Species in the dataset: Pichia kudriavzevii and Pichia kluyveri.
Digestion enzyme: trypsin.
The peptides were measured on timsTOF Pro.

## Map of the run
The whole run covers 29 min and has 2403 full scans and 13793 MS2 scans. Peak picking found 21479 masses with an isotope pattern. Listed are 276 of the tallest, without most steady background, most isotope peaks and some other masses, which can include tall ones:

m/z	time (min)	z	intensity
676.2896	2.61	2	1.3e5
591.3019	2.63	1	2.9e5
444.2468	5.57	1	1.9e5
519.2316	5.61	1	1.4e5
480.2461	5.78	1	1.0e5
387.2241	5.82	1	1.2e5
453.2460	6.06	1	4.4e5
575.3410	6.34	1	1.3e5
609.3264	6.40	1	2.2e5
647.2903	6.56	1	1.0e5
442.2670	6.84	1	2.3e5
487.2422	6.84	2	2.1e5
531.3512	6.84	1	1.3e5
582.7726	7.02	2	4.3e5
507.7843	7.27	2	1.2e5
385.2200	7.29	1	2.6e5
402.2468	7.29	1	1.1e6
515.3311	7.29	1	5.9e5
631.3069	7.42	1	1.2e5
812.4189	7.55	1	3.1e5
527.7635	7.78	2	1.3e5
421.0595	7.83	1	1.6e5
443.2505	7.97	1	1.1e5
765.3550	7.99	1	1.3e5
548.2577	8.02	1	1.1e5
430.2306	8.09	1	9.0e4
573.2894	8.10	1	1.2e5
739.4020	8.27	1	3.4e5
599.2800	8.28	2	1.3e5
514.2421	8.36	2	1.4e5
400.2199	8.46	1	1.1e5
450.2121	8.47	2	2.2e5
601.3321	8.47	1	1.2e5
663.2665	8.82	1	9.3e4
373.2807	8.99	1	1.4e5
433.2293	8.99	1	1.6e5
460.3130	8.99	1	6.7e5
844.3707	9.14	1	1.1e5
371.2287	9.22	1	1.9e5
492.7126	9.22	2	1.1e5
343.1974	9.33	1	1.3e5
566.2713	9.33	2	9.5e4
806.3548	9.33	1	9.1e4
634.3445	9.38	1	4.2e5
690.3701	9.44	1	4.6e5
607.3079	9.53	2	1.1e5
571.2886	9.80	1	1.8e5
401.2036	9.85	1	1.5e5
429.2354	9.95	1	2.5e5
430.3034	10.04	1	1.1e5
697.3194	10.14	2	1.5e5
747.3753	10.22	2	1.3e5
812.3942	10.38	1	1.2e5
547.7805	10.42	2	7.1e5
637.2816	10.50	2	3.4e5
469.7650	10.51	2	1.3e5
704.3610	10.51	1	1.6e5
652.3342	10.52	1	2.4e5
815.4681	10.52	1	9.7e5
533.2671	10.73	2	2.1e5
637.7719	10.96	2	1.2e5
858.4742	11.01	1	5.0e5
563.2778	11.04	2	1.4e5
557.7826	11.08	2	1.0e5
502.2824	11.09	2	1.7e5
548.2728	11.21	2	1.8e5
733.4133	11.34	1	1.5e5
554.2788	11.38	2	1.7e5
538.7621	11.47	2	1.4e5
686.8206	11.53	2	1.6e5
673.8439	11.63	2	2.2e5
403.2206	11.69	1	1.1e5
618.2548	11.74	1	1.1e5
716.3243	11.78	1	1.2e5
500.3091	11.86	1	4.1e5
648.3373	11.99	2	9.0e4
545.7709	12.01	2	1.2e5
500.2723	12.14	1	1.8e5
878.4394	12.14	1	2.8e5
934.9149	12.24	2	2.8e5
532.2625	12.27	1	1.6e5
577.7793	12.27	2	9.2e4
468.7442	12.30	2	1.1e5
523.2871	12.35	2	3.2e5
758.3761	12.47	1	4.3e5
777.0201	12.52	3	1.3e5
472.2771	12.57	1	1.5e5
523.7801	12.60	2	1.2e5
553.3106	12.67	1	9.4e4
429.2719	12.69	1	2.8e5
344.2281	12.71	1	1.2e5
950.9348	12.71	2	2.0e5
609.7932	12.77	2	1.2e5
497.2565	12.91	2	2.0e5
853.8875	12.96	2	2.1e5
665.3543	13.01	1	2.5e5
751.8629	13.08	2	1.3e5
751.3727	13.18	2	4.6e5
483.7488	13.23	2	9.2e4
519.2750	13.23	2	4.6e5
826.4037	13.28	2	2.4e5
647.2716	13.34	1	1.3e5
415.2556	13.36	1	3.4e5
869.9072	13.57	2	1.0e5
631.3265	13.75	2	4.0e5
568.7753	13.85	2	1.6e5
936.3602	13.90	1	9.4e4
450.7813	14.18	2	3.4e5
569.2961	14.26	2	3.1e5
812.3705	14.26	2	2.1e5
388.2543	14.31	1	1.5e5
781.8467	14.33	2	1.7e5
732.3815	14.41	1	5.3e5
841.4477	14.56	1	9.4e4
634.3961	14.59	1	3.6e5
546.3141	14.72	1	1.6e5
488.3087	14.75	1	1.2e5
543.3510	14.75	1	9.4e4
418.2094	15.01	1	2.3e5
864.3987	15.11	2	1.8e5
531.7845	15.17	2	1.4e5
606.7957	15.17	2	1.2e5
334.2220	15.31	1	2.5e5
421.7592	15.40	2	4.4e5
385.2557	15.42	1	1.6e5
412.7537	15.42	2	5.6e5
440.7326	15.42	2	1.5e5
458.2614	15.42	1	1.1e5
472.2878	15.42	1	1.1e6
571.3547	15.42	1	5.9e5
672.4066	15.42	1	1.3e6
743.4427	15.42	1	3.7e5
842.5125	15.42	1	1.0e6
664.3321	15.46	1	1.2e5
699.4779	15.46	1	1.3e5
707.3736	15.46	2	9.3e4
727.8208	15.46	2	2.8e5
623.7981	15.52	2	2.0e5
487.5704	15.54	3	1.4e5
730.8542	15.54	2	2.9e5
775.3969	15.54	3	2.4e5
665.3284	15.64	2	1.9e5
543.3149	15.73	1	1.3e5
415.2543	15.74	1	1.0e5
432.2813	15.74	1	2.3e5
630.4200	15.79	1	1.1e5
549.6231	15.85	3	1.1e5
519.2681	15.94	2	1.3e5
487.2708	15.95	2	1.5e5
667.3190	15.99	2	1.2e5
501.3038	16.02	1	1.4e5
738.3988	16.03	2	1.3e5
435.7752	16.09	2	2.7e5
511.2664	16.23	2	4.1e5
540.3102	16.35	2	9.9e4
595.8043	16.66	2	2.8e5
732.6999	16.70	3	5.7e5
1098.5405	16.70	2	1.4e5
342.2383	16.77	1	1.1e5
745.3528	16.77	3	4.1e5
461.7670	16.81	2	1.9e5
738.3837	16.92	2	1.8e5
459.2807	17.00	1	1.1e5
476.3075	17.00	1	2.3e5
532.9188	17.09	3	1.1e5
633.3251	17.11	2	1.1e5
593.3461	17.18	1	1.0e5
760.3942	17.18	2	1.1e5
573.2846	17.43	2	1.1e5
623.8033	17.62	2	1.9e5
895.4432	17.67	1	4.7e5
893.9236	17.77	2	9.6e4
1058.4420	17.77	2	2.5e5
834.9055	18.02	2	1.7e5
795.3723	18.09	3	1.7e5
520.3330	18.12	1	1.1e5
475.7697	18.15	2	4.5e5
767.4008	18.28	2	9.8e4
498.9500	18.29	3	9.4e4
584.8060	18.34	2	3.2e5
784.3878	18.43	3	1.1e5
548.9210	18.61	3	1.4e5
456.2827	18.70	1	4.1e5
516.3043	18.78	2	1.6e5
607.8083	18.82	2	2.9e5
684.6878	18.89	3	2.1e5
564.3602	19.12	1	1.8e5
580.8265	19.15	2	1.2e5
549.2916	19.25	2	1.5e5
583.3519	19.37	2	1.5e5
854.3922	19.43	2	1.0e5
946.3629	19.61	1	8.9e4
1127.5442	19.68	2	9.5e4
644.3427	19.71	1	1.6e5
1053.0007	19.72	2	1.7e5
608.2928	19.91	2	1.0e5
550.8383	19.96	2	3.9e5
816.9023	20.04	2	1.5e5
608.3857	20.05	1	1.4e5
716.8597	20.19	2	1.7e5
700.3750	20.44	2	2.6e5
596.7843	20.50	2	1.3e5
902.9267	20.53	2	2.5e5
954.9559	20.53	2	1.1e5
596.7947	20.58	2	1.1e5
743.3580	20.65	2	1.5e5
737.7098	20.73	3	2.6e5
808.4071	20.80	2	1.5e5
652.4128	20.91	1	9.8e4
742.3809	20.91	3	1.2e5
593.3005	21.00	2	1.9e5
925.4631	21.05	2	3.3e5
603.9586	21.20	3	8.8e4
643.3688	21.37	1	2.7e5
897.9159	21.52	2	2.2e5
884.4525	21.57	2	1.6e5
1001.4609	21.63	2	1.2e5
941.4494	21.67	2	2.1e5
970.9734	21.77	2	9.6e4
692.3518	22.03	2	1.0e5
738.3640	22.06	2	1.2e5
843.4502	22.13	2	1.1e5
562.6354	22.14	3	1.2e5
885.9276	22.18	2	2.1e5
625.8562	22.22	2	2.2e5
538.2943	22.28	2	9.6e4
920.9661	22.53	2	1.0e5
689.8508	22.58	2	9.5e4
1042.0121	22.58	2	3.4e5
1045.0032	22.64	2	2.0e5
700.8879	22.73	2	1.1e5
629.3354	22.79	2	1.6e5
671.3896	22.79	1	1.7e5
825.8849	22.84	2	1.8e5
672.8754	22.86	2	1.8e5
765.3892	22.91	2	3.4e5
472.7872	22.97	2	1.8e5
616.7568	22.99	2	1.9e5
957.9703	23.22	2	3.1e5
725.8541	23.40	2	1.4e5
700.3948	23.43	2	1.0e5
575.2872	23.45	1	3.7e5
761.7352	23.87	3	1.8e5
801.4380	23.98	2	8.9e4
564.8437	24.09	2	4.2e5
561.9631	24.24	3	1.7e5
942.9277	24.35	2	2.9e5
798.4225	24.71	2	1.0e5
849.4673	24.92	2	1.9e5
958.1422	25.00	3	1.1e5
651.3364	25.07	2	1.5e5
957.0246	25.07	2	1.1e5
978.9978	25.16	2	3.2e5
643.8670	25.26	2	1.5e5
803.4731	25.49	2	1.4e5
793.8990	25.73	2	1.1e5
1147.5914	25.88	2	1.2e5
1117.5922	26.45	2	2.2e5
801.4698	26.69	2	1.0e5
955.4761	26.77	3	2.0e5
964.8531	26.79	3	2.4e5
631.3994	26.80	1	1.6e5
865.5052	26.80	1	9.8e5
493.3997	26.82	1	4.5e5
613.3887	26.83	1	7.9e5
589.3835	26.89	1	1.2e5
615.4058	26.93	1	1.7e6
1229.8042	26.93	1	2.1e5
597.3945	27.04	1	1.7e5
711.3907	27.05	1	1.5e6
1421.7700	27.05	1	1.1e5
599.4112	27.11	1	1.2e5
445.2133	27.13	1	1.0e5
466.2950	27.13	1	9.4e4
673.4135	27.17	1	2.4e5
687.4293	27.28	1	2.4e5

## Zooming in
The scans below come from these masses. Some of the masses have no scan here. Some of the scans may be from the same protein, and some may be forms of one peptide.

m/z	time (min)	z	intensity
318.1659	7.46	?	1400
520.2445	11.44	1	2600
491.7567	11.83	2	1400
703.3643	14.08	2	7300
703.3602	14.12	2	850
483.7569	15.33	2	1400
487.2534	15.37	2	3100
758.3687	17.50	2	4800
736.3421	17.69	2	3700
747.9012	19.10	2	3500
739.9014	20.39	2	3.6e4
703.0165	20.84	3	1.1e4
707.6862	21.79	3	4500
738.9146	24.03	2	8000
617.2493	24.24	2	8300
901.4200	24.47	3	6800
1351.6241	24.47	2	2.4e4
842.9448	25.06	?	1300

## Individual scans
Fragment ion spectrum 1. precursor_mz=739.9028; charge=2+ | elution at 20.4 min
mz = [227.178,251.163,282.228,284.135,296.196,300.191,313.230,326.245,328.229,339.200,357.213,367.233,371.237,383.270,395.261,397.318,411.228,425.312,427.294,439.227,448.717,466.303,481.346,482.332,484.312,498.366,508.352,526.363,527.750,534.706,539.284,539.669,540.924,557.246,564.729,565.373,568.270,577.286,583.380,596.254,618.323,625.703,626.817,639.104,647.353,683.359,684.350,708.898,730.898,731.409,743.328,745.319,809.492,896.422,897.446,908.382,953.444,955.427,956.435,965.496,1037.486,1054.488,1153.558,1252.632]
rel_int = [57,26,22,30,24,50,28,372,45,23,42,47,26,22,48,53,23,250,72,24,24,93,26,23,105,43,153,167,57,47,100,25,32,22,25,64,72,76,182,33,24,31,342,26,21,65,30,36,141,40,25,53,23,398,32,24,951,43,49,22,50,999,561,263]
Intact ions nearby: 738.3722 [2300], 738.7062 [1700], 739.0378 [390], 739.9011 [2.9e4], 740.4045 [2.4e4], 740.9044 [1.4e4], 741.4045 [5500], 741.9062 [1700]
Proposed sequence: ILVVTGPEMGATYK [near certain, 99%]
From: Multifunctional tryptophan biosynthesis protein (BOH78_4376, A0A1V2LHA2)
Labelled peaks: b2 227.178 | int. VVT 300.191 | b3 326.245 | int. VVTG 357.213 | a4 397.318 | y3 411.228 | b4 425.312 | y8++ 448.717 | a5 498.366 | b5-H2O 508.352 | b5 526.363 | y10++ 527.750 | y5 539.284 | b6-H2O 565.373 | y11-H2O++ 568.270 | y11++ 577.286 | b6 583.380 | y12++ 626.817 | y13++ 683.359 | precursor-H2O++ 730.898 | b8 809.492 | y8 896.422 | y9 953.444 | y10 1054.488 | y11 1153.558 | y12 1252.632

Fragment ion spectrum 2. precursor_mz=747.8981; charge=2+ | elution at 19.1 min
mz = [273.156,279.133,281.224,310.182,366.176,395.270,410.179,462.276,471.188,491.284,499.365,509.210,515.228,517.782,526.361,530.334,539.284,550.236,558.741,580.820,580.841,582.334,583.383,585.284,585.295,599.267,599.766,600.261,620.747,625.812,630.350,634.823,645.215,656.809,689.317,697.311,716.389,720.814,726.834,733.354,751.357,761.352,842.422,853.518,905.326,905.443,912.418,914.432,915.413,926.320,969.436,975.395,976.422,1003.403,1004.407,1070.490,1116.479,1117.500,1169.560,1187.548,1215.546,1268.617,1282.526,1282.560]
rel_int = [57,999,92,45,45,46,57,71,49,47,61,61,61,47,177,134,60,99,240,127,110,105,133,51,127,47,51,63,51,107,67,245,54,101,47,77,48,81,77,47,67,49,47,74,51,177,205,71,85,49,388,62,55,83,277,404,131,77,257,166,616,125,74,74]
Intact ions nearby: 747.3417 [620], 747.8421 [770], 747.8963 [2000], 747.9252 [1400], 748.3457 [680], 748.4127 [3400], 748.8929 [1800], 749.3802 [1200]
Relative to scan 1, the neutral mass is about 15.99 Da heavier. Shared peaks include scan 1's b5, b6 and y5. Moved by the same mass, divided by the ion's charge: scan 1's y8 to 912.418, y9 to 969.436, y10 to 1070.490, y11 to 1169.560, y11++ to 585.284.
Proposed sequence: ILVVTGPEM(+15.99)GATYK [near certain, 98%]
From: Multifunctional tryptophan biosynthesis protein (BOH78_4376, A0A1V2LHA2)
Labelled peaks: y2 310.182 | b5 526.361 | y5 539.284 | b6 583.383 | y11++ 585.284 | y12-H2O++ 625.812 | y12++ 634.823 | y9-CH4SO 905.443 | y8 912.418 | y9 969.436 | y10 1070.490 | y11 1169.560 | y12 1268.617

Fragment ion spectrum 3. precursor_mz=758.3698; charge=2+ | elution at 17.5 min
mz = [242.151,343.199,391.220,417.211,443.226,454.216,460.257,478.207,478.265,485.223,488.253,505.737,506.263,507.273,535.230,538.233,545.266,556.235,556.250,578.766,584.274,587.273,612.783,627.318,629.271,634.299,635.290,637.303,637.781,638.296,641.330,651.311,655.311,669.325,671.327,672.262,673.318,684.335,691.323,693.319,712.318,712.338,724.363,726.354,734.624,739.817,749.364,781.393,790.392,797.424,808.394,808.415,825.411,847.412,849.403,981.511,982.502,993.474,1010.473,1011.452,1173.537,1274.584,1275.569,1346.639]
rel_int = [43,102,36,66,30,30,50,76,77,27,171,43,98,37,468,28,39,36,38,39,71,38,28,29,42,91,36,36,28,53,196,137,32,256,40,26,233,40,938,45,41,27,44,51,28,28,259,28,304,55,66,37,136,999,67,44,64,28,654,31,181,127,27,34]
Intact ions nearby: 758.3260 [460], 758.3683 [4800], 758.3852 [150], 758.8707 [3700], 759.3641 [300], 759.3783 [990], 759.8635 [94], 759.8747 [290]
Proposed sequence: GIATYYGVGVGNC(+57.02)GK [near certain, 99%]
From: RlpA-like protein double-psi beta-barrel domain-containing protein (C5L36_0C10025, A0A1Z8JVM1)
Labelled peaks: b3 242.151 | b4 343.199 | y4 478.207 | a5 478.265 | b5-H2O 488.253 | y10++ 505.737 | b5 506.263 | y5 535.230 | y11-NH3++ 578.766 | y11++ 587.273 | y6 634.299 | a6 641.330 | b6-H2O 651.311 | b6 669.325 | y13++ 673.318 | y7 691.323 | b7 726.354 | precursor-H2O++ 749.364 | y8 790.392 | a8 797.424 | b8 825.411 | y9 847.412 | b10 981.511 | y10 1010.473 | y11 1173.537 | y12 1274.584

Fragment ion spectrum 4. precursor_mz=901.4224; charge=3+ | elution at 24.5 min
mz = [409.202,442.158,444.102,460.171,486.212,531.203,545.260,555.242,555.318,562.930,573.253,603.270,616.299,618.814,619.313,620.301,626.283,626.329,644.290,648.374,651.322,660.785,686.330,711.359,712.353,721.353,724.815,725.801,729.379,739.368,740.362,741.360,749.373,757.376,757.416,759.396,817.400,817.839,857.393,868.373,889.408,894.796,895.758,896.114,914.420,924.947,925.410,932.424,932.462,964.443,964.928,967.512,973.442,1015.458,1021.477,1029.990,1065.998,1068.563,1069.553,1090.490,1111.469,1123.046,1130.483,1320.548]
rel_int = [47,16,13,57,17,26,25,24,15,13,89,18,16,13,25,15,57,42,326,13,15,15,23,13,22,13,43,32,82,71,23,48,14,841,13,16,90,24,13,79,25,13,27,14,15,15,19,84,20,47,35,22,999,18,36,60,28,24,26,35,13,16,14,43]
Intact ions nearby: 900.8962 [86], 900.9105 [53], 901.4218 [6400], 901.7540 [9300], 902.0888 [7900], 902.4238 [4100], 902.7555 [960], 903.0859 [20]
Proposed sequence: ASDGEIAIPITWQDDGTDPTDDEIK [near certain, 99%]
From: Multifunctional tryptophan biosynthesis protein (BOH78_4376, A0A1V2LHA2)
Labelled peaks: y7++ 409.202 | b5-H2O 442.158 | b5 460.171 | a6 545.260 | b6-H2O 555.242 | b6 573.253 | y11++ 603.270 | a7 616.299 | b7-H2O 626.283 | int. PITWQ 626.329 | b7 644.290 | y12++ 660.785 | y13++ 724.815 | a8 729.379 | b8-H2O 739.368 | int. PITWQD 741.360 | b8 757.376 | y7 817.400 | y14++ 817.839 | y15++ 868.373 | y8-H2O 914.420 | y8 932.424 | y17-H2O++ 964.443 | y17-NH3++ 964.928 | b10 967.512 | y17++ 973.442 | y9-H2O 1015.458 | y18-NH3++ 1021.477 | y18++ 1029.990 | b11 1068.563 | y10 1090.490 | y12 1320.548

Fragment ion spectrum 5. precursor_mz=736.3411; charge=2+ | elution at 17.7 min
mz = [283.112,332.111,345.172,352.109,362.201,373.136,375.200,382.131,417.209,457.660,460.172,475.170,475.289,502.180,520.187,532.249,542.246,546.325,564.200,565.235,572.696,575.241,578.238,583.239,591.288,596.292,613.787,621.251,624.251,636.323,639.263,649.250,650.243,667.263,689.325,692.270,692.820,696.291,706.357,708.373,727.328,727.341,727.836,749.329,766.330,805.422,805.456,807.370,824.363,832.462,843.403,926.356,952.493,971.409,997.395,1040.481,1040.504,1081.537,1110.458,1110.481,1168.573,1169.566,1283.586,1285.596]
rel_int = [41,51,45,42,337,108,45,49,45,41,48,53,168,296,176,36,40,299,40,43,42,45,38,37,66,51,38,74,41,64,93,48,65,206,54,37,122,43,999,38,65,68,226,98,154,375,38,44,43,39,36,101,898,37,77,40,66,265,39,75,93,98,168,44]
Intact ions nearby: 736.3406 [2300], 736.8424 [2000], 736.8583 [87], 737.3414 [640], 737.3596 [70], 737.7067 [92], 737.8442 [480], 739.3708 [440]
Proposed sequence: STDSEFVC(+57.02)AISQK [near certain, 99%]
From: RlpA-like protein double-psi beta-barrel domain-containing protein (C5L36_0C10025, A0A1Z8JVM1)
Labelled peaks: int. DSE 332.111 | y3-NH3 345.172 | y3 362.201 | b4-H2O 373.136 | y4 475.289 | b5-H2O 502.180 | b5 520.187 | y5 546.325 | a6 639.263 | b6-H2O 649.250 | b6 667.263 | y6-NH3 689.325 | y12++ 692.820 | y6 706.357 | precursor-H2O++ 727.341 | precursor-NH3++ 727.836 | b7 766.330 | y7 805.422 | b8 926.356 | y8 952.493 | b9 997.395 | y9 1081.537 | b10 1110.481 | y10 1168.573 | y10 13C 1169.566 | y11 1283.586

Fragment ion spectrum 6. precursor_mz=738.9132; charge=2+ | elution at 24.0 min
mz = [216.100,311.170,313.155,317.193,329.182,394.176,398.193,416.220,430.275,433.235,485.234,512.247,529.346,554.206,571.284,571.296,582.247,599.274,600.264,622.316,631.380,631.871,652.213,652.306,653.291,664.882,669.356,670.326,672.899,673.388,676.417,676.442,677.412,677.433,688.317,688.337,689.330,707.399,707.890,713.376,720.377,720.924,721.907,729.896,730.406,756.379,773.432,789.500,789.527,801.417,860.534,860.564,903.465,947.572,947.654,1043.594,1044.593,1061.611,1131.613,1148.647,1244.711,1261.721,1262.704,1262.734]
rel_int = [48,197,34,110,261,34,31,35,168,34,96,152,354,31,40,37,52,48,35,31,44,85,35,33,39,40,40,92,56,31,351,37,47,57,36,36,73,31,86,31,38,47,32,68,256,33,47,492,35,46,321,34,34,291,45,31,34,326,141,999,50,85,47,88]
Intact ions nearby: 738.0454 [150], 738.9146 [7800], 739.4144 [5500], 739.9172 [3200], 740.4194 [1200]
Proposed sequence: NTISNSALFVIAAR [near certain, 99%]
From: Mannan endo-1,6-alpha-mannosidase (BOH78_3729, A0A1V2LJS2)
Labelled peaks: b2 216.100 | b3-H2O 311.170 | y3 317.193 | b3 329.182 | b4 416.220 | y4 430.275 | b5-H2O 512.247 | y5 529.346 | b6-H2O 599.274 | b6-NH3 600.264 | b7-H2O 670.326 | y13-H2O++ 672.899 | y13-NH3++ 673.388 | y6 676.417 | b7 688.317 | precursor-H2O++ 729.896 | precursor-NH3++ 730.406 | y7 789.500 | b8 801.417 | y8 860.534 | y9 947.572 | y10-H2O 1043.594 | y10-NH3 1044.593 | y10 1061.611 | y11-NH3 1131.613 | y11 1148.647 | y12-NH3 1244.711 | y12 1261.721 | y12 13C 1262.734

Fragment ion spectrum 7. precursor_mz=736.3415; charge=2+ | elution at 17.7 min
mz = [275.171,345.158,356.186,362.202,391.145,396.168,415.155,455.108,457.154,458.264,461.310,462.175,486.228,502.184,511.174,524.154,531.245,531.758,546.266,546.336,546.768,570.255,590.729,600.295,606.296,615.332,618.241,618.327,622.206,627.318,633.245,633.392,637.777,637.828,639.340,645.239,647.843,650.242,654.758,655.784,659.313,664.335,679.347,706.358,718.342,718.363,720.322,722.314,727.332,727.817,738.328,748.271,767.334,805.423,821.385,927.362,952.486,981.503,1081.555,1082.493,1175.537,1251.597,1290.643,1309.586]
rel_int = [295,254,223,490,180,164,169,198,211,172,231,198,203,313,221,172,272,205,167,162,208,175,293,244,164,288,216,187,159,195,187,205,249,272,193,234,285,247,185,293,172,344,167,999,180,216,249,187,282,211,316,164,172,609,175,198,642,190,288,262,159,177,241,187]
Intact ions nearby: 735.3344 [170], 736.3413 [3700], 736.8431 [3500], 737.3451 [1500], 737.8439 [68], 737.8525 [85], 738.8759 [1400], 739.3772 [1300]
Same precursor as scan 5 and at about the same time. The peaks in common include that scan's y3, y6, y7 and y8.
Proposed sequence: STDSEFVC(+57.02)AISQK [near certain, 99%]
From: RlpA-like protein double-psi beta-barrel domain-containing protein (C5L36_0C10025, A0A1Z8JVM1)
Labelled peaks: y2 275.171 | int. C(+57.02)AI 345.158 | y3 362.202 | b4 391.145 | y4-NH3 458.264 | y6 706.358 | precursor-H2O++ 727.332 | y7 805.423 | y8 952.486

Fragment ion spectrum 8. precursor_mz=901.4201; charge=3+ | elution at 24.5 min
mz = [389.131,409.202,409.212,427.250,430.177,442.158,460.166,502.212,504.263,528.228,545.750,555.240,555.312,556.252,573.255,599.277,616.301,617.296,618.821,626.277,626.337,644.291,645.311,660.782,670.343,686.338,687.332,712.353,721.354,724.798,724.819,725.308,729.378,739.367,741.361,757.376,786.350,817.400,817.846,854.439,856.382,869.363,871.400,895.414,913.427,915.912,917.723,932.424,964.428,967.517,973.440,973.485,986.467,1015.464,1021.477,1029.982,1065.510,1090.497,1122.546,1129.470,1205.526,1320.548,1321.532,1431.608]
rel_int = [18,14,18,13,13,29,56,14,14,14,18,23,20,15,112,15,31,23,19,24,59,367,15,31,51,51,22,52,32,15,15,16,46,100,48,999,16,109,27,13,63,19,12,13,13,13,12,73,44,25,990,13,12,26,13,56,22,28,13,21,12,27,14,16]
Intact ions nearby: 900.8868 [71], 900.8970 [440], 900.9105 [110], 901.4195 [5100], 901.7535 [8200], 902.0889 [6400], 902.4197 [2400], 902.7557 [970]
The same precursor as scan 4 and at about the same time. Shared peaks include scan 4's y8, y10, y12, y12++, y13++, y14++, y17++ and y18++.
Proposed sequence: ASDGEIAIPITWQDDGTDPTDDEIK [near certain, 99%]
From: Multifunctional tryptophan biosynthesis protein (BOH78_4376, A0A1V2LHA2)
Labelled peaks: int. SDGE 389.131 | y7++ 409.202 | b5-H2O 442.158 | b5 460.166 | y4 504.263 | y10++ 545.750 | b6-H2O 555.240 | b6 573.255 | b7-H2O 626.277 | b7 644.291 | y12++ 660.782 | y13++ 724.798 | a8 729.378 | b8-H2O 739.367 | int. PITWQD 741.361 | b8 757.376 | y7 817.400 | y14++ 817.846 | b9 854.439 | precursor-H2O+++ 895.414 | y16-H2O++ 915.912 | y8 932.424 | y17-H2O++ 964.428 | b10 967.517 | y17++ 973.440 | y9-H2O 1015.464 | y18-NH3++ 1021.477 | y18++ 1029.982 | y19++ 1065.510 | y10 1090.497 | y11 1205.526 | y12 1320.548

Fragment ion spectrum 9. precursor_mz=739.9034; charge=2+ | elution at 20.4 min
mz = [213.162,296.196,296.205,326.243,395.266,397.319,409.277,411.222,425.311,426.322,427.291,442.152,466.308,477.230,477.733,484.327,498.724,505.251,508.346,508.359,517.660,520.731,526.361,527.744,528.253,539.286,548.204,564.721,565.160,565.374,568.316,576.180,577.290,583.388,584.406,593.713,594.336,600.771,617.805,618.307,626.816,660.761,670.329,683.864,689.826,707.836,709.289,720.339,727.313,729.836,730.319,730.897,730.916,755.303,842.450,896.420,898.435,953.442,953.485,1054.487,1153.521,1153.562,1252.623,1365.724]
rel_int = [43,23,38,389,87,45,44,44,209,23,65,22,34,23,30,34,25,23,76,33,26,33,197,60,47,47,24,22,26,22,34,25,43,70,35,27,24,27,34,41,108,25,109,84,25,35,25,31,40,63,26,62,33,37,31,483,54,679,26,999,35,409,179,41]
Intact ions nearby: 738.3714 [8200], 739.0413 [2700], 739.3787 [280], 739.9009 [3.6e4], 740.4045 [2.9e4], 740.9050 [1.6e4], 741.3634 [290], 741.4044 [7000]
Same precursor as scan 1 and at about the same time. Recurring here: that scan's y8, y9, y10, y10++, y11, y11++, y12 and y12++.
Proposed sequence: ILVVTGPEMGATYK [near certain, 99%]
From: Multifunctional tryptophan biosynthesis protein (BOH78_4376, A0A1V2LHA2)
Labelled peaks: int. LV 213.162 | b3 326.243 | a4 397.319 | y3 411.222 | b4 425.311 | y9++ 477.230 | b5-H2O 508.346 | b5 526.361 | y10++ 527.744 | y5 539.286 | b6-H2O 565.374 | y11++ 577.290 | b6 583.388 | y12-H2O++ 617.805 | y12-NH3++ 618.307 | y12++ 626.816 | y6 670.329 | precursor-H2O++ 730.897 | y8 896.420 | y9 953.442 | y10 1054.487 | y11 1153.562 | y12 1252.623 | y13 1365.724

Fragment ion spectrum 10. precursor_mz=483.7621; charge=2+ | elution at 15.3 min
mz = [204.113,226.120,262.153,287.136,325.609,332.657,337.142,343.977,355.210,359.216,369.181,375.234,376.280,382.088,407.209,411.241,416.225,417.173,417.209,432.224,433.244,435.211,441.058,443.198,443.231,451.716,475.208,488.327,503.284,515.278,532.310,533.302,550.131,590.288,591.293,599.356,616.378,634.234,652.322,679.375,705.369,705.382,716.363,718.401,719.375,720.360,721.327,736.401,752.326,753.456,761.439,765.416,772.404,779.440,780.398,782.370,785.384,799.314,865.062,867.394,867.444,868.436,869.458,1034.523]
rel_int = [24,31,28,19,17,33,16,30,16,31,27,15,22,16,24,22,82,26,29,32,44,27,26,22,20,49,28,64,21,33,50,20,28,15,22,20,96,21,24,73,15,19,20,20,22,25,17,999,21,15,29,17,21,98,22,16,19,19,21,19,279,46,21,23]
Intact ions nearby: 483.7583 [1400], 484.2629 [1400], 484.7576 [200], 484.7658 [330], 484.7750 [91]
Proposed sequence: VMGFVQGTK [near certain, 98%]
From: Mannan endo-1,6-alpha-mannosidase (BOH78_4436, A0A099P8T8)
Labelled peaks: int. QGT 287.136 | int. GFVQ 432.224 | y4 433.244 | b4 435.211 | y5-NH3 515.278 | y5 532.310 | y6 679.375 | y7-H2O 718.401 | y7-NH3 719.375 | y7 736.401 | y8 867.444

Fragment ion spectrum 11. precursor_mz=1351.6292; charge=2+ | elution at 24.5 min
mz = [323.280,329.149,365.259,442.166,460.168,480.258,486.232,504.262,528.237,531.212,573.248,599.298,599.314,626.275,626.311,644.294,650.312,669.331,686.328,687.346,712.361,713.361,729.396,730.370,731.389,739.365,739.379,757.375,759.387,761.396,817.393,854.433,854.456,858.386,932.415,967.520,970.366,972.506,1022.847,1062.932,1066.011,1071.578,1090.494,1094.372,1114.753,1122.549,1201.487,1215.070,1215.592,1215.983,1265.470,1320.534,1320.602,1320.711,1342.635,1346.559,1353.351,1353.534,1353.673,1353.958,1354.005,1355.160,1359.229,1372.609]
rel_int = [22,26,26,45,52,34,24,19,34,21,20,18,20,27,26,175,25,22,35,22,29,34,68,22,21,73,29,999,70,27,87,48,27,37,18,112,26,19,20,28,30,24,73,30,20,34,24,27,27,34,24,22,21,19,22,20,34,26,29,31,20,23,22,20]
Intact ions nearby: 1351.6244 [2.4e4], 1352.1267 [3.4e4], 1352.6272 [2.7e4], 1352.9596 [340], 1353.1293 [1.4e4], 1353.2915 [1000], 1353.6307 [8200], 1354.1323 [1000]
Same neutral mass as scan 4, in a different charge state and at about the same time. Shared peaks include that scan's b6, b7, b8, b10, y7, y8, y10 and y12.
Proposed sequence: ASDGEIAIPITWQDDGTDPTDDEIK [near certain, 99%]
From: Multifunctional tryptophan biosynthesis protein (BOH78_4376, A0A1V2LHA2)
Labelled peaks: b5-H2O 442.166 | b5 460.168 | y4 504.262 | b6 573.248 | b7-H2O 626.275 | b7 644.294 | b8-H2O 739.365 | b8 757.375 | y7 817.393 | b9 854.433 | y8 932.415 | b10 967.520 | y10 1090.494 | y22++ 1215.070 | y12 1320.534 | precursor-H2O++ 1342.635

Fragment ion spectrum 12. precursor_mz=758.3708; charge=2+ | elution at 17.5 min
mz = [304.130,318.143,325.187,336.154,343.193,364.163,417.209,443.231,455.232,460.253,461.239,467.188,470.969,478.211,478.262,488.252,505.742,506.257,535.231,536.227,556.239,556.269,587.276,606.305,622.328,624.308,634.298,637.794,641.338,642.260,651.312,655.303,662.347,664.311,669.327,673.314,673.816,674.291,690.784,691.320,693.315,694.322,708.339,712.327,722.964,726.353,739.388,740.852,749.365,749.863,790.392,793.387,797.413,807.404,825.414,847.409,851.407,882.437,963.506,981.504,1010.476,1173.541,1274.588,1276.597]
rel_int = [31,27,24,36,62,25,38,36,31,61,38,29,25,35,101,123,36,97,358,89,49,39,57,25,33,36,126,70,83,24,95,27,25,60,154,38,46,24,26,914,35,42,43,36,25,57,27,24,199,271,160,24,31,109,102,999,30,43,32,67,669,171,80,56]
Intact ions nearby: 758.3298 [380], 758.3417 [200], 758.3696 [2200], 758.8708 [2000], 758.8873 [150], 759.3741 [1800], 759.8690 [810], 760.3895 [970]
The same precursor as scan 3 and at about the same time. The peaks in common include scan 3's y8, y9, y10, y10++, y11, y11++, y12 and y13++.
Proposed sequence: GIATYYGVGVGNC(+57.02)GK [near certain, 99%]
From: RlpA-like protein double-psi beta-barrel domain-containing protein (C5L36_0C10025, A0A1Z8JVM1)
Labelled peaks: int. ATY-H2O 318.143 | b4-H2O 325.187 | int. ATY 336.154 | b4 343.193 | y3 364.163 | y4 478.211 | b5-H2O 488.252 | y10++ 505.742 | b5 506.257 | y5 535.231 | y11++ 587.276 | y6 634.298 | y12++ 637.794 | b6-H2O 651.312 | y13-H2O++ 664.311 | b6 669.327 | y13++ 673.314 | y13++ 13C 673.816 | y7-NH3 674.291 | y7 691.320 | b7-H2O 708.339 | b7 726.353 | precursor-H2O++ 749.365 | precursor-NH3++ 749.863 | y8 790.392 | b8-H2O 807.404 | b8 825.414 | y9 847.409 | b9 882.437 | b10-H2O 963.506 | b10 981.504 | y10 1010.476 | y11 1173.541 | y12 1274.588

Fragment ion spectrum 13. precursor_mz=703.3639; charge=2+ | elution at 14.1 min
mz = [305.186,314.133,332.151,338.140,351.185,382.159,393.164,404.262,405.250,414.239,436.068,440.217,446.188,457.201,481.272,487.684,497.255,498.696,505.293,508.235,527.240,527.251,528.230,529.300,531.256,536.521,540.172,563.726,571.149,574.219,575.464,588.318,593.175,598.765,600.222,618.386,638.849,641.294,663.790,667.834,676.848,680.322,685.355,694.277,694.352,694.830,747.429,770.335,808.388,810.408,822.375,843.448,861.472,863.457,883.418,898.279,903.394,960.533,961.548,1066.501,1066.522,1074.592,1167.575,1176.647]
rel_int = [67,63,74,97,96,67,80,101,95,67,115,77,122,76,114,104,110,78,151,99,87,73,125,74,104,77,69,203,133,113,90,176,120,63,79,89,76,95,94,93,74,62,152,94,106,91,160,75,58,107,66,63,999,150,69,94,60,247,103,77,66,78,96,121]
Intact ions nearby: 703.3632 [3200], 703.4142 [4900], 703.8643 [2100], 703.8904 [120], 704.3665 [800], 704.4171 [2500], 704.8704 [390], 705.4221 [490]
Proposed sequence: ETTNVNEITVTGK [near certain, 99%]
From: Mannan endo-1,6-alpha-mannosidase (BOH78_3729, A0A1V2LJS2)
Labelled peaks: y3 305.186 | b3-H2O 314.133 | b3 332.151 | b4 446.188 | y5 505.293 | b5-H2O 527.251 | b5-NH3 528.230 | y11++ 588.318 | y6 618.386 | y12++ 638.849 | b6-H2O 641.294 | precursor-H2O++ 694.352 | y7 747.429 | b7-H2O 770.335 | y8-H2O 843.448 | y8 861.472 | b8-H2O 883.418 | y9 960.533 | y10 1074.592

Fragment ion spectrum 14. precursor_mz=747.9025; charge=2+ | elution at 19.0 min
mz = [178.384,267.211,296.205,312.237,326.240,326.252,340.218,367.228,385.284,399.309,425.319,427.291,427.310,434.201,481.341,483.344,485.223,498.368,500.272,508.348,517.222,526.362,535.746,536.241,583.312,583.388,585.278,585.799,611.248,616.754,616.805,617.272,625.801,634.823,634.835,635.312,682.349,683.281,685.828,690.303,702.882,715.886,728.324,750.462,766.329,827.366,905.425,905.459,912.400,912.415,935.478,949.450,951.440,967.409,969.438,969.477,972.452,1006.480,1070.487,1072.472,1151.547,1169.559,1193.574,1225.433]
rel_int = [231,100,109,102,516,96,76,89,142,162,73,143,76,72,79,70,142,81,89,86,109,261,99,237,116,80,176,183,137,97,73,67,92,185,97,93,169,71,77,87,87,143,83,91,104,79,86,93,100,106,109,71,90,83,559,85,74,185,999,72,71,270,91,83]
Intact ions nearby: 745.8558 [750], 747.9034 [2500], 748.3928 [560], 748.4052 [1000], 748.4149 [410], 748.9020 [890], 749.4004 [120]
The same precursor as scan 2 and at about the same time. The peaks in common include scan 2's b5, b6, y8, y9, y10, y11, y11++ and y12++.
Proposed sequence: ILVVTGPEM(+15.99)GATYK [toss-up, 50%]; else another sequence or form [toss-up, 50%]
From: Multifunctional tryptophan biosynthesis protein (BOH78_4376, A0A1V2LHA2), if the peptide is right
Labelled peaks: b3 326.240 | b4 425.319 | y9++ 485.223 | a5 498.368 | b5-H2O 508.348 | b5 526.362 | y10++ 535.746 | b6 583.388 | y11++ 585.278 | y12-H2O++ 625.801 | y12++ 634.823 | y13-H2O++ 682.349 | y8 912.415 | y9-H2O 951.440 | y9 969.438 | y10 1070.487 | y11-H2O 1151.547 | y11 1169.559

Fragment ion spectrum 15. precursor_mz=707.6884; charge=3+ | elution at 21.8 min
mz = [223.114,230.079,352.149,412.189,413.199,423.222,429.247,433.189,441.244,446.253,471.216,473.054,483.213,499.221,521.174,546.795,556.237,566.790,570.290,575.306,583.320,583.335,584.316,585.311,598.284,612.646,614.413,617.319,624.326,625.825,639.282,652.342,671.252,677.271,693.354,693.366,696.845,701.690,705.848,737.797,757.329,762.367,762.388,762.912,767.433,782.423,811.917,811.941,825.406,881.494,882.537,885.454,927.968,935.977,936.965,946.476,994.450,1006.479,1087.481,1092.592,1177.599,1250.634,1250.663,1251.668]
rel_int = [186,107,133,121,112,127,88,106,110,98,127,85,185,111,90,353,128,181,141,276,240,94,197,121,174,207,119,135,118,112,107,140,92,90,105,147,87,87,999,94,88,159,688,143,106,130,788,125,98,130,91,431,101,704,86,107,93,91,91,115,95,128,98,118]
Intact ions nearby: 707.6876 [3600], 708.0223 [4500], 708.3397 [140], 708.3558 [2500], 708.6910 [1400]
Proposed sequence: SYTFVLC(+57.02)TGPNNAIHGLEK [near certain, 99%]
From: Multifunctional tryptophan biosynthesis protein (BOH78_4376, A0A1V2LHA2)
Labelled peaks: b3 352.149 | int. YTF 412.189 | y8++ 441.244 | y4 446.253 | b4 499.221 | y10++ 546.795 | y11-NH3++ 566.790 | a5 570.290 | y11++ 575.306 | y5 583.320 | b5 598.284 | y12-NH3++ 617.319 | y12++ 625.825 | b6-H2O 693.366 | y13-H2O++ 696.845 | precursor-H2O+++ 701.690 | y13++ 705.848 | y14++ 762.388 | y7 767.433 | y15++ 811.917 | y8 881.494 | y16++ 885.454 | y17++ 935.977 | y10 1092.592 | y12 1250.663 | y12 13C 1251.668

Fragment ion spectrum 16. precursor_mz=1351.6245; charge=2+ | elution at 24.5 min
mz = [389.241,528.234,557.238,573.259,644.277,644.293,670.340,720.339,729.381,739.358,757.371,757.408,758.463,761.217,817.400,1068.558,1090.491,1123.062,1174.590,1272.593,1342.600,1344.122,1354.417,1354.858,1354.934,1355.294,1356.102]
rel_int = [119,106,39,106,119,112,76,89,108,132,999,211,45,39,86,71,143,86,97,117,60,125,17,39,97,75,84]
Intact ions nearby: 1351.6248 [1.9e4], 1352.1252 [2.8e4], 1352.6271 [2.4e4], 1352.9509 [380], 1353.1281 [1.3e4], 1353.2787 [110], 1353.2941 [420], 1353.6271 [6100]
Same neutral mass as scan 8, at another charge and at about the same time. Shared peaks include scan 8's b6, b7, b8, y7 and y10.
Proposed sequence: ASDGEIAIPITWQDDGTDPTDDEIK [very likely, 90%]
From: Multifunctional tryptophan biosynthesis protein (BOH78_4376, A0A1V2LHA2)
Labelled peaks: y3 389.241 | b6 573.259 | b7 644.293 | y6 720.339 | a8 729.381 | b8-H2O 739.358 | b8 757.371 | y7 817.400 | b11 1068.558 | y10 1090.491 | y23++ 1272.593 | precursor-H2O++ 1342.600

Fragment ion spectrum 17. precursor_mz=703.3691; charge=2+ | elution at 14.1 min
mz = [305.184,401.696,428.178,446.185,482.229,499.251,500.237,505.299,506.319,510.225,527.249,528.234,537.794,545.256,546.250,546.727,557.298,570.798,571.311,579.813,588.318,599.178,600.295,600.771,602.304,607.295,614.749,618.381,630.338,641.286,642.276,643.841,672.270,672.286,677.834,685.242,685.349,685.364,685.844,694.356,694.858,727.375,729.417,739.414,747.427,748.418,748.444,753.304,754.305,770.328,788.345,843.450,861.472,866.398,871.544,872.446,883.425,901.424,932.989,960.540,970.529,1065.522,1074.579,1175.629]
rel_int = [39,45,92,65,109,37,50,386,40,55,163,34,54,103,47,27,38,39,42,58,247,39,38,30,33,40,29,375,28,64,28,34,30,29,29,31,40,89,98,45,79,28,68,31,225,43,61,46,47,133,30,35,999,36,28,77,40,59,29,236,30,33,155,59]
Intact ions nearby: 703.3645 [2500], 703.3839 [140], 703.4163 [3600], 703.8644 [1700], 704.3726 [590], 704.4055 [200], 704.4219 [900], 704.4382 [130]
The same precursor as scan 13 and at about the same time. Shared peaks include scan 13's y3, y5, y6, y7, y8, y9, y10 and y11++.
Proposed sequence: ETTNVNEITVTGK [very likely, 90%]
From: Mannan endo-1,6-alpha-mannosidase (BOH78_3729, A0A1V2LJS2)
Labelled peaks: y3 305.184 | b4-H2O 428.178 | b4 446.185 | y5 505.299 | b5-H2O 527.249 | b5-NH3 528.234 | y10++ 537.794 | b5 545.256 | y11-NH3++ 579.813 | y11++ 588.318 | y6 618.381 | b6-H2O 641.286 | b6-NH3 642.276 | precursor-H2O++ 694.356 | precursor-NH3++ 694.858 | y7-H2O 729.417 | y7 747.427 | b7-H2O 770.328 | b7 788.345 | y8-H2O 843.450 | y8 861.472 | b8-H2O 883.425 | b8 901.424 | y9 960.540 | y10 1074.579 | y11 1175.629

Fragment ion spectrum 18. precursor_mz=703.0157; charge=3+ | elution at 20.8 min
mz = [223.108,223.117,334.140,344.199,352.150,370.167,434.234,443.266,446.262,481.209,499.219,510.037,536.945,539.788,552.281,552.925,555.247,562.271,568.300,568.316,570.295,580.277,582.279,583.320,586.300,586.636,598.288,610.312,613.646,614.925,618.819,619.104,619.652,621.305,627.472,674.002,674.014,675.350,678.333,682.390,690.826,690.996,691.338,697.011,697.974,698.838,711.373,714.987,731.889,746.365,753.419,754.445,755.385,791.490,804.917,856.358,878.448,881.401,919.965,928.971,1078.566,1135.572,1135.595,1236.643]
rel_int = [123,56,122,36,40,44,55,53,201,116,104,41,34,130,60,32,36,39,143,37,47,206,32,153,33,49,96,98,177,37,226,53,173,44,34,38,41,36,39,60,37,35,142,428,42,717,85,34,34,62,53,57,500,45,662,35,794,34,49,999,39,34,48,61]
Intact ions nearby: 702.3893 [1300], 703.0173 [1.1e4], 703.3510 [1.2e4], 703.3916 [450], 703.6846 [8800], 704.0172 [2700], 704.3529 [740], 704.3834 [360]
Proposed sequence: SYTFVLC(+57.02)TGPNNAVHGLEK [near certain, 99%]
From: a variant or close relative of Multifunctional tryptophan biosynthesis protein (BOH78_4376, A0A1V2LHA2)
Labelled peaks: a2 223.108 | b3-H2O 334.140 | b3 352.150 | y8++ 434.234 | y4 446.262 | b4-H2O 481.209 | b4 499.219 | y10++ 539.788 | y11++ 568.300 | a5 570.295 | b5-H2O 580.277 | y5 583.320 | b5 598.288 | y12-NH3++ 610.312 | y12++ 618.819 | y17+++ 619.652 | y18+++ 674.002 | y6 682.390 | precursor-H2O+++ 697.011 | y13++ 698.838 | b6 711.373 | y14-H2O++ 746.365 | y7 753.419 | y14++ 755.385 | y15++ 804.917 | y16++ 878.448 | y17-H2O++ 919.965 | y17++ 928.971 | y10 1078.566 | y11 1135.595 | y12 1236.643

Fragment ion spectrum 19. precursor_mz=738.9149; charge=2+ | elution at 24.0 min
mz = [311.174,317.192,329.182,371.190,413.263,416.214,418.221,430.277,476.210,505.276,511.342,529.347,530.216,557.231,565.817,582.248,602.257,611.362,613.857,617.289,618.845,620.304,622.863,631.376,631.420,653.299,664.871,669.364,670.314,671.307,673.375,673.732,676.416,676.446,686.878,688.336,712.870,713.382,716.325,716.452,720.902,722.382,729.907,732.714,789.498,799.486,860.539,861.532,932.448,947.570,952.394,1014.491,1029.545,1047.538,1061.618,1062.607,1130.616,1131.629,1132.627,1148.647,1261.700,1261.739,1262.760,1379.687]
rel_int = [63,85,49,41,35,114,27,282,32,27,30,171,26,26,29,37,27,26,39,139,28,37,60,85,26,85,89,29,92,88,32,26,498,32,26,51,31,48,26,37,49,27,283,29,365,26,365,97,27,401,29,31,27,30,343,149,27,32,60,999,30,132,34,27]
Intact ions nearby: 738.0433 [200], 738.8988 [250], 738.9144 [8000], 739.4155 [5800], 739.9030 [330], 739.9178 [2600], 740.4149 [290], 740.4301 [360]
The same precursor as scan 6 and at about the same time. Recurring here: that scan's y5, y6, y7, y8, y9, y10, y11 and y12.
Proposed sequence: NTISNSALFVIAAR [near certain, 99%]
From: Mannan endo-1,6-alpha-mannosidase (BOH78_3729, A0A1V2LJS2)
Labelled peaks: b3-H2O 311.174 | y3 317.192 | b3 329.182 | b4 416.214 | y4 430.277 | y5 529.347 | y11-H2O++ 565.817 | b6 617.289 | y12-NH3++ 622.863 | y12++ 631.376 | b7-H2O 670.314 | b7-NH3 671.307 | y13-NH3++ 673.375 | y6 676.416 | b7 688.336 | precursor-H2O++ 729.907 | y7 789.498 | y8 860.539 | y9 947.570 | b10-H2O 1029.545 | b10 1047.538 | y10 1061.618 | y11-NH3 1131.629 | y11 1148.647 | y12 1261.739

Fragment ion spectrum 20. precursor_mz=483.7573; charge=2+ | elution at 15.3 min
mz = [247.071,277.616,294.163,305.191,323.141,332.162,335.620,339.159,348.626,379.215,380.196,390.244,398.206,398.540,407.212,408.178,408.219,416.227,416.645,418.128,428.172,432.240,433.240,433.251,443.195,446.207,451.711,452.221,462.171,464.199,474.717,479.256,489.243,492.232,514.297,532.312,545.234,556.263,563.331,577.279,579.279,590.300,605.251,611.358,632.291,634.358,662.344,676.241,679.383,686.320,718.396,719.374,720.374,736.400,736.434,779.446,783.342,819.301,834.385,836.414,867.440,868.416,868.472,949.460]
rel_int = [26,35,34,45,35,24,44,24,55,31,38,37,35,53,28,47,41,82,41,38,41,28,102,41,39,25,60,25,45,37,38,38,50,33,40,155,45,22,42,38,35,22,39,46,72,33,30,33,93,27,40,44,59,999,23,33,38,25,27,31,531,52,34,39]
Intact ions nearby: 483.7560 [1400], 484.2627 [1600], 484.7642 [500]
Same precursor as scan 10 and at about the same time. The peaks in common include that scan's y4, y5, y6, y7 and y8.
Proposed sequence: VMGFVQGTK [near certain, 99%]
From: Mannan endo-1,6-alpha-mannosidase (BOH78_4436, A0A099P8T8)
Labelled peaks: y4 433.240 | y5-H2O 514.297 | y5 532.312 | b6 662.344 | y6 679.383 | y7-H2O 718.396 | y7-NH3 719.374 | y7 736.400 | y8 867.440

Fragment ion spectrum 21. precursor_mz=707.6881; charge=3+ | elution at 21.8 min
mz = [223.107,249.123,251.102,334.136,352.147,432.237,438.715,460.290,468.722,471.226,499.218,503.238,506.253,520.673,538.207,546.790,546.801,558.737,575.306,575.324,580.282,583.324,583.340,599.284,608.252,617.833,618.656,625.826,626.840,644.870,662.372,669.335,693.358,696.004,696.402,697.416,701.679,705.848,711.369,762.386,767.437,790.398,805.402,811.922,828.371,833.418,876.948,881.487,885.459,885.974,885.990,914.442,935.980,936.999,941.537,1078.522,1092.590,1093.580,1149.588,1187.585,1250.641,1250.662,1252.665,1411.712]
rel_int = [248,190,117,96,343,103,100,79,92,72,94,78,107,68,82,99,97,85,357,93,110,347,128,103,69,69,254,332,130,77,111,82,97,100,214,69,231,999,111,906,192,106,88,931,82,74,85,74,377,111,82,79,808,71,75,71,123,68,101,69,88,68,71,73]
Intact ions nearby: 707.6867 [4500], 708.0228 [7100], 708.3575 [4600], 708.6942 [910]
The same precursor as scan 15 and at about the same time. Recurring here: that scan's y11++, y12, y12++, y13++, y14++, y15++, y16++ and y17++.
Proposed sequence: SYTFVLC(+57.02)TGPNNAIHGLEK [near certain, 99%]
From: Multifunctional tryptophan biosynthesis protein (BOH78_4376, A0A1V2LHA2)
Labelled peaks: a2 223.107 | int. TF 249.123 | b2 251.102 | b3-H2O 334.136 | b3 352.147 | y8-H2O++ 432.237 | a4 471.226 | b4 499.218 | y10++ 546.790 | y11++ 575.306 | b5-H2O 580.282 | y5 583.324 | y12++ 625.826 | b6-H2O 693.358 | y6 696.402 | precursor-H2O+++ 701.679 | y13++ 705.848 | b6 711.369 | y14++ 762.386 | y7 767.437 | y15++ 811.922 | y16-NH3++ 876.948 | y8 881.487 | y16++ 885.459 | b17-H2O++ 914.442 | y17++ 935.980 | y10 1092.590 | y11 1149.588 | y12 1250.641

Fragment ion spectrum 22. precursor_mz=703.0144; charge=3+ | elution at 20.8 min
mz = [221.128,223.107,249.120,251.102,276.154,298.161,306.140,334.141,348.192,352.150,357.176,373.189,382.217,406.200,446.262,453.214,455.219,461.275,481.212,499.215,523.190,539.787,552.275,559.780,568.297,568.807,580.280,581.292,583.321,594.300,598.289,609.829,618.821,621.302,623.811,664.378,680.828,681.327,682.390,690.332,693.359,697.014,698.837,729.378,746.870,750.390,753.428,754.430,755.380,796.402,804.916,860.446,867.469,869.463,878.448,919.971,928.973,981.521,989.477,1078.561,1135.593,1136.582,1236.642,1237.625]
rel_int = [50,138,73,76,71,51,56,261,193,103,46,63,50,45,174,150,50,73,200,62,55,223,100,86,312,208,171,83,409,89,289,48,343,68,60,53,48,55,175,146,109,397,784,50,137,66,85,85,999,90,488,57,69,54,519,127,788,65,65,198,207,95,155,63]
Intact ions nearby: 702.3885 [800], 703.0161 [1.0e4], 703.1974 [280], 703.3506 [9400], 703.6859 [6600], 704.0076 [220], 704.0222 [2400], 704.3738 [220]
The same precursor as scan 18 and at about the same time. The peaks in common include that scan's y11++, y12, y12++, y13++, y14++, y15++, y16++ and y17++.
Proposed sequence: SYTFVLC(+57.02)TGPNNAVHGLEK [near certain, 99%]
From: a variant or close relative of Multifunctional tryptophan biosynthesis protein (BOH78_4376, A0A1V2LHA2)
Labelled peaks: a2 223.107 | b2 251.102 | y2 276.154 | b3-H2O 334.141 | int. TFV 348.192 | b3 352.150 | int. VLC(+57.02) 373.189 | y4 446.262 | int. TFVL 461.275 | b4-H2O 481.212 | b4 499.215 | y10++ 539.787 | y11-NH3++ 559.780 | y11++ 568.297 | b5-H2O 580.280 | y5 583.321 | b5 598.289 | y12++ 618.821 | y6-H2O 664.378 | y6 682.390 | b6-H2O 693.359 | precursor-H2O+++ 697.014 | y13++ 698.837 | y14-NH3++ 746.870 | y7 753.428 | y14++ 755.380 | y15-NH3++ 796.402 | y15++ 804.916 | y8 867.469 | y16++ 878.448 | y17-H2O++ 919.971 | y17++ 928.973 | y9 981.521 | y10 1078.561 | y11 1135.593 | y12 1236.642

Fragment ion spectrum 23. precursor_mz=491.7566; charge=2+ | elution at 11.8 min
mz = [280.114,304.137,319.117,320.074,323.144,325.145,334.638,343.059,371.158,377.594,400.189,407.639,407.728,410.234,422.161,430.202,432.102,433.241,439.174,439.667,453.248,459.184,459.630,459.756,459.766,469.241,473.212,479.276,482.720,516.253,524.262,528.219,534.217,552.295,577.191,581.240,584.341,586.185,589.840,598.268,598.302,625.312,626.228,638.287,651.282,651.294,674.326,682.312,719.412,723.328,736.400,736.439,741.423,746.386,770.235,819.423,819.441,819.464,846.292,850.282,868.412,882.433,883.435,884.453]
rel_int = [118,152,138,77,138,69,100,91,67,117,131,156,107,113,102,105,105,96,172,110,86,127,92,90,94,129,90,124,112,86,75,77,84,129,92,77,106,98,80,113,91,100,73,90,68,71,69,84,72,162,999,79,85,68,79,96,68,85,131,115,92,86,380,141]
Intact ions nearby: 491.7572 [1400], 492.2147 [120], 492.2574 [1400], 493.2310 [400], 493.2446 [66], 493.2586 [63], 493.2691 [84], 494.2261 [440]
Relative to scan 10, the neutral mass is about 15.99 Da heavier. Recurring here: that scan's y4 and y7. Moved by the same mass: scan 10's y8 to 883.435.
Proposed sequence: VM(+15.99)GFVQGTK [very likely, 95%]
From: Mannan endo-1,6-alpha-mannosidase (BOH78_4436, A0A099P8T8)
Labelled peaks: b3 304.137 | y4 433.241 | precursor-CH4SO++ 459.756 | y7 736.400 | y8-CH4SO 819.441 | y8 883.435

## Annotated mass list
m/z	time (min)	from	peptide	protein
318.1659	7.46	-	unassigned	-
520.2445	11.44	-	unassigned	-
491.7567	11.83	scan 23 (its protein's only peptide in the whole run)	VM(+15.99)GFVQGTK	Mannan endo-1,6-alpha-mannosidase (A0A099P8T8) (rests on one peptide)
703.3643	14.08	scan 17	ETTNVNEITVTGK	Mannan endo-1,6-alpha-mannosidase (A0A1V2LJS2)
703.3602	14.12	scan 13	ETTNVNEITVTGK	Mannan endo-1,6-alpha-mannosidase (A0A1V2LJS2)
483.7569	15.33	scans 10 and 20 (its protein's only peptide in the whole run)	VMGFVQGTK	Mannan endo-1,6-alpha-mannosidase (A0A099P8T8) (rests on one peptide)
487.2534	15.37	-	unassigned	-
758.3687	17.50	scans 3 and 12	GIATYYGVGVGNC(+57.02)GK	RlpA-like protein double-psi beta-barrel domain-containing protein (A0A1Z8JVM1)
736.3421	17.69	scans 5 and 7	STDSEFVC(+57.02)AISQK	RlpA-like protein double-psi beta-barrel domain-containing protein (A0A1Z8JVM1)
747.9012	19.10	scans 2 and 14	ILVVTGPEM(+15.99)GATYK	Multifunctional tryptophan biosynthesis protein (A0A1V2LHA2)
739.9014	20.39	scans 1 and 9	ILVVTGPEMGATYK	Multifunctional tryptophan biosynthesis protein (A0A1V2LHA2)
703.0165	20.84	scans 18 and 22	SYTFVLC(+57.02)TGPNNAVHGLEK	a variant or close relative of Multifunctional tryptophan biosynthesis protein (A0A1V2LHA2)
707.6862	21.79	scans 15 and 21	SYTFVLC(+57.02)TGPNNAIHGLEK	Multifunctional tryptophan biosynthesis protein (A0A1V2LHA2)
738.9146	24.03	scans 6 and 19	NTISNSALFVIAAR	Mannan endo-1,6-alpha-mannosidase (A0A1V2LJS2)
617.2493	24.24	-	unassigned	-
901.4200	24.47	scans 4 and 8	ASDGEIAIPITWQDDGTDPTDDEIK	Multifunctional tryptophan biosynthesis protein (A0A1V2LHA2)
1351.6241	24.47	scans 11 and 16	ASDGEIAIPITWQDDGTDPTDDEIK	Multifunctional tryptophan biosynthesis protein (A0A1V2LHA2)
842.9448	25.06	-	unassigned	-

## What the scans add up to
- Scans 1, 2, 4, 8, 9, 11, 15, 16, 18, 21 and 22: 4 peptides of Multifunctional tryptophan biosynthesis protein (BOH78_4376, A0A1V2LHA2) or of its close relatives. Scan 14 may belong here too.
- Scans 3, 5, 7 and 12: 2 peptides of RlpA-like protein double-psi beta-barrel domain-containing protein (C5L36_0C10025, A0A1Z8JVM1). These scans cover residues 123-137 and 139-151 of its 220 residues.
- Scans 6, 13, 17 and 19: 2 peptides of Mannan endo-1,6-alpha-mannosidase (BOH78_3729, A0A1V2LJS2). These scans cover residues 180-193 and 415-427 of its 452 residues.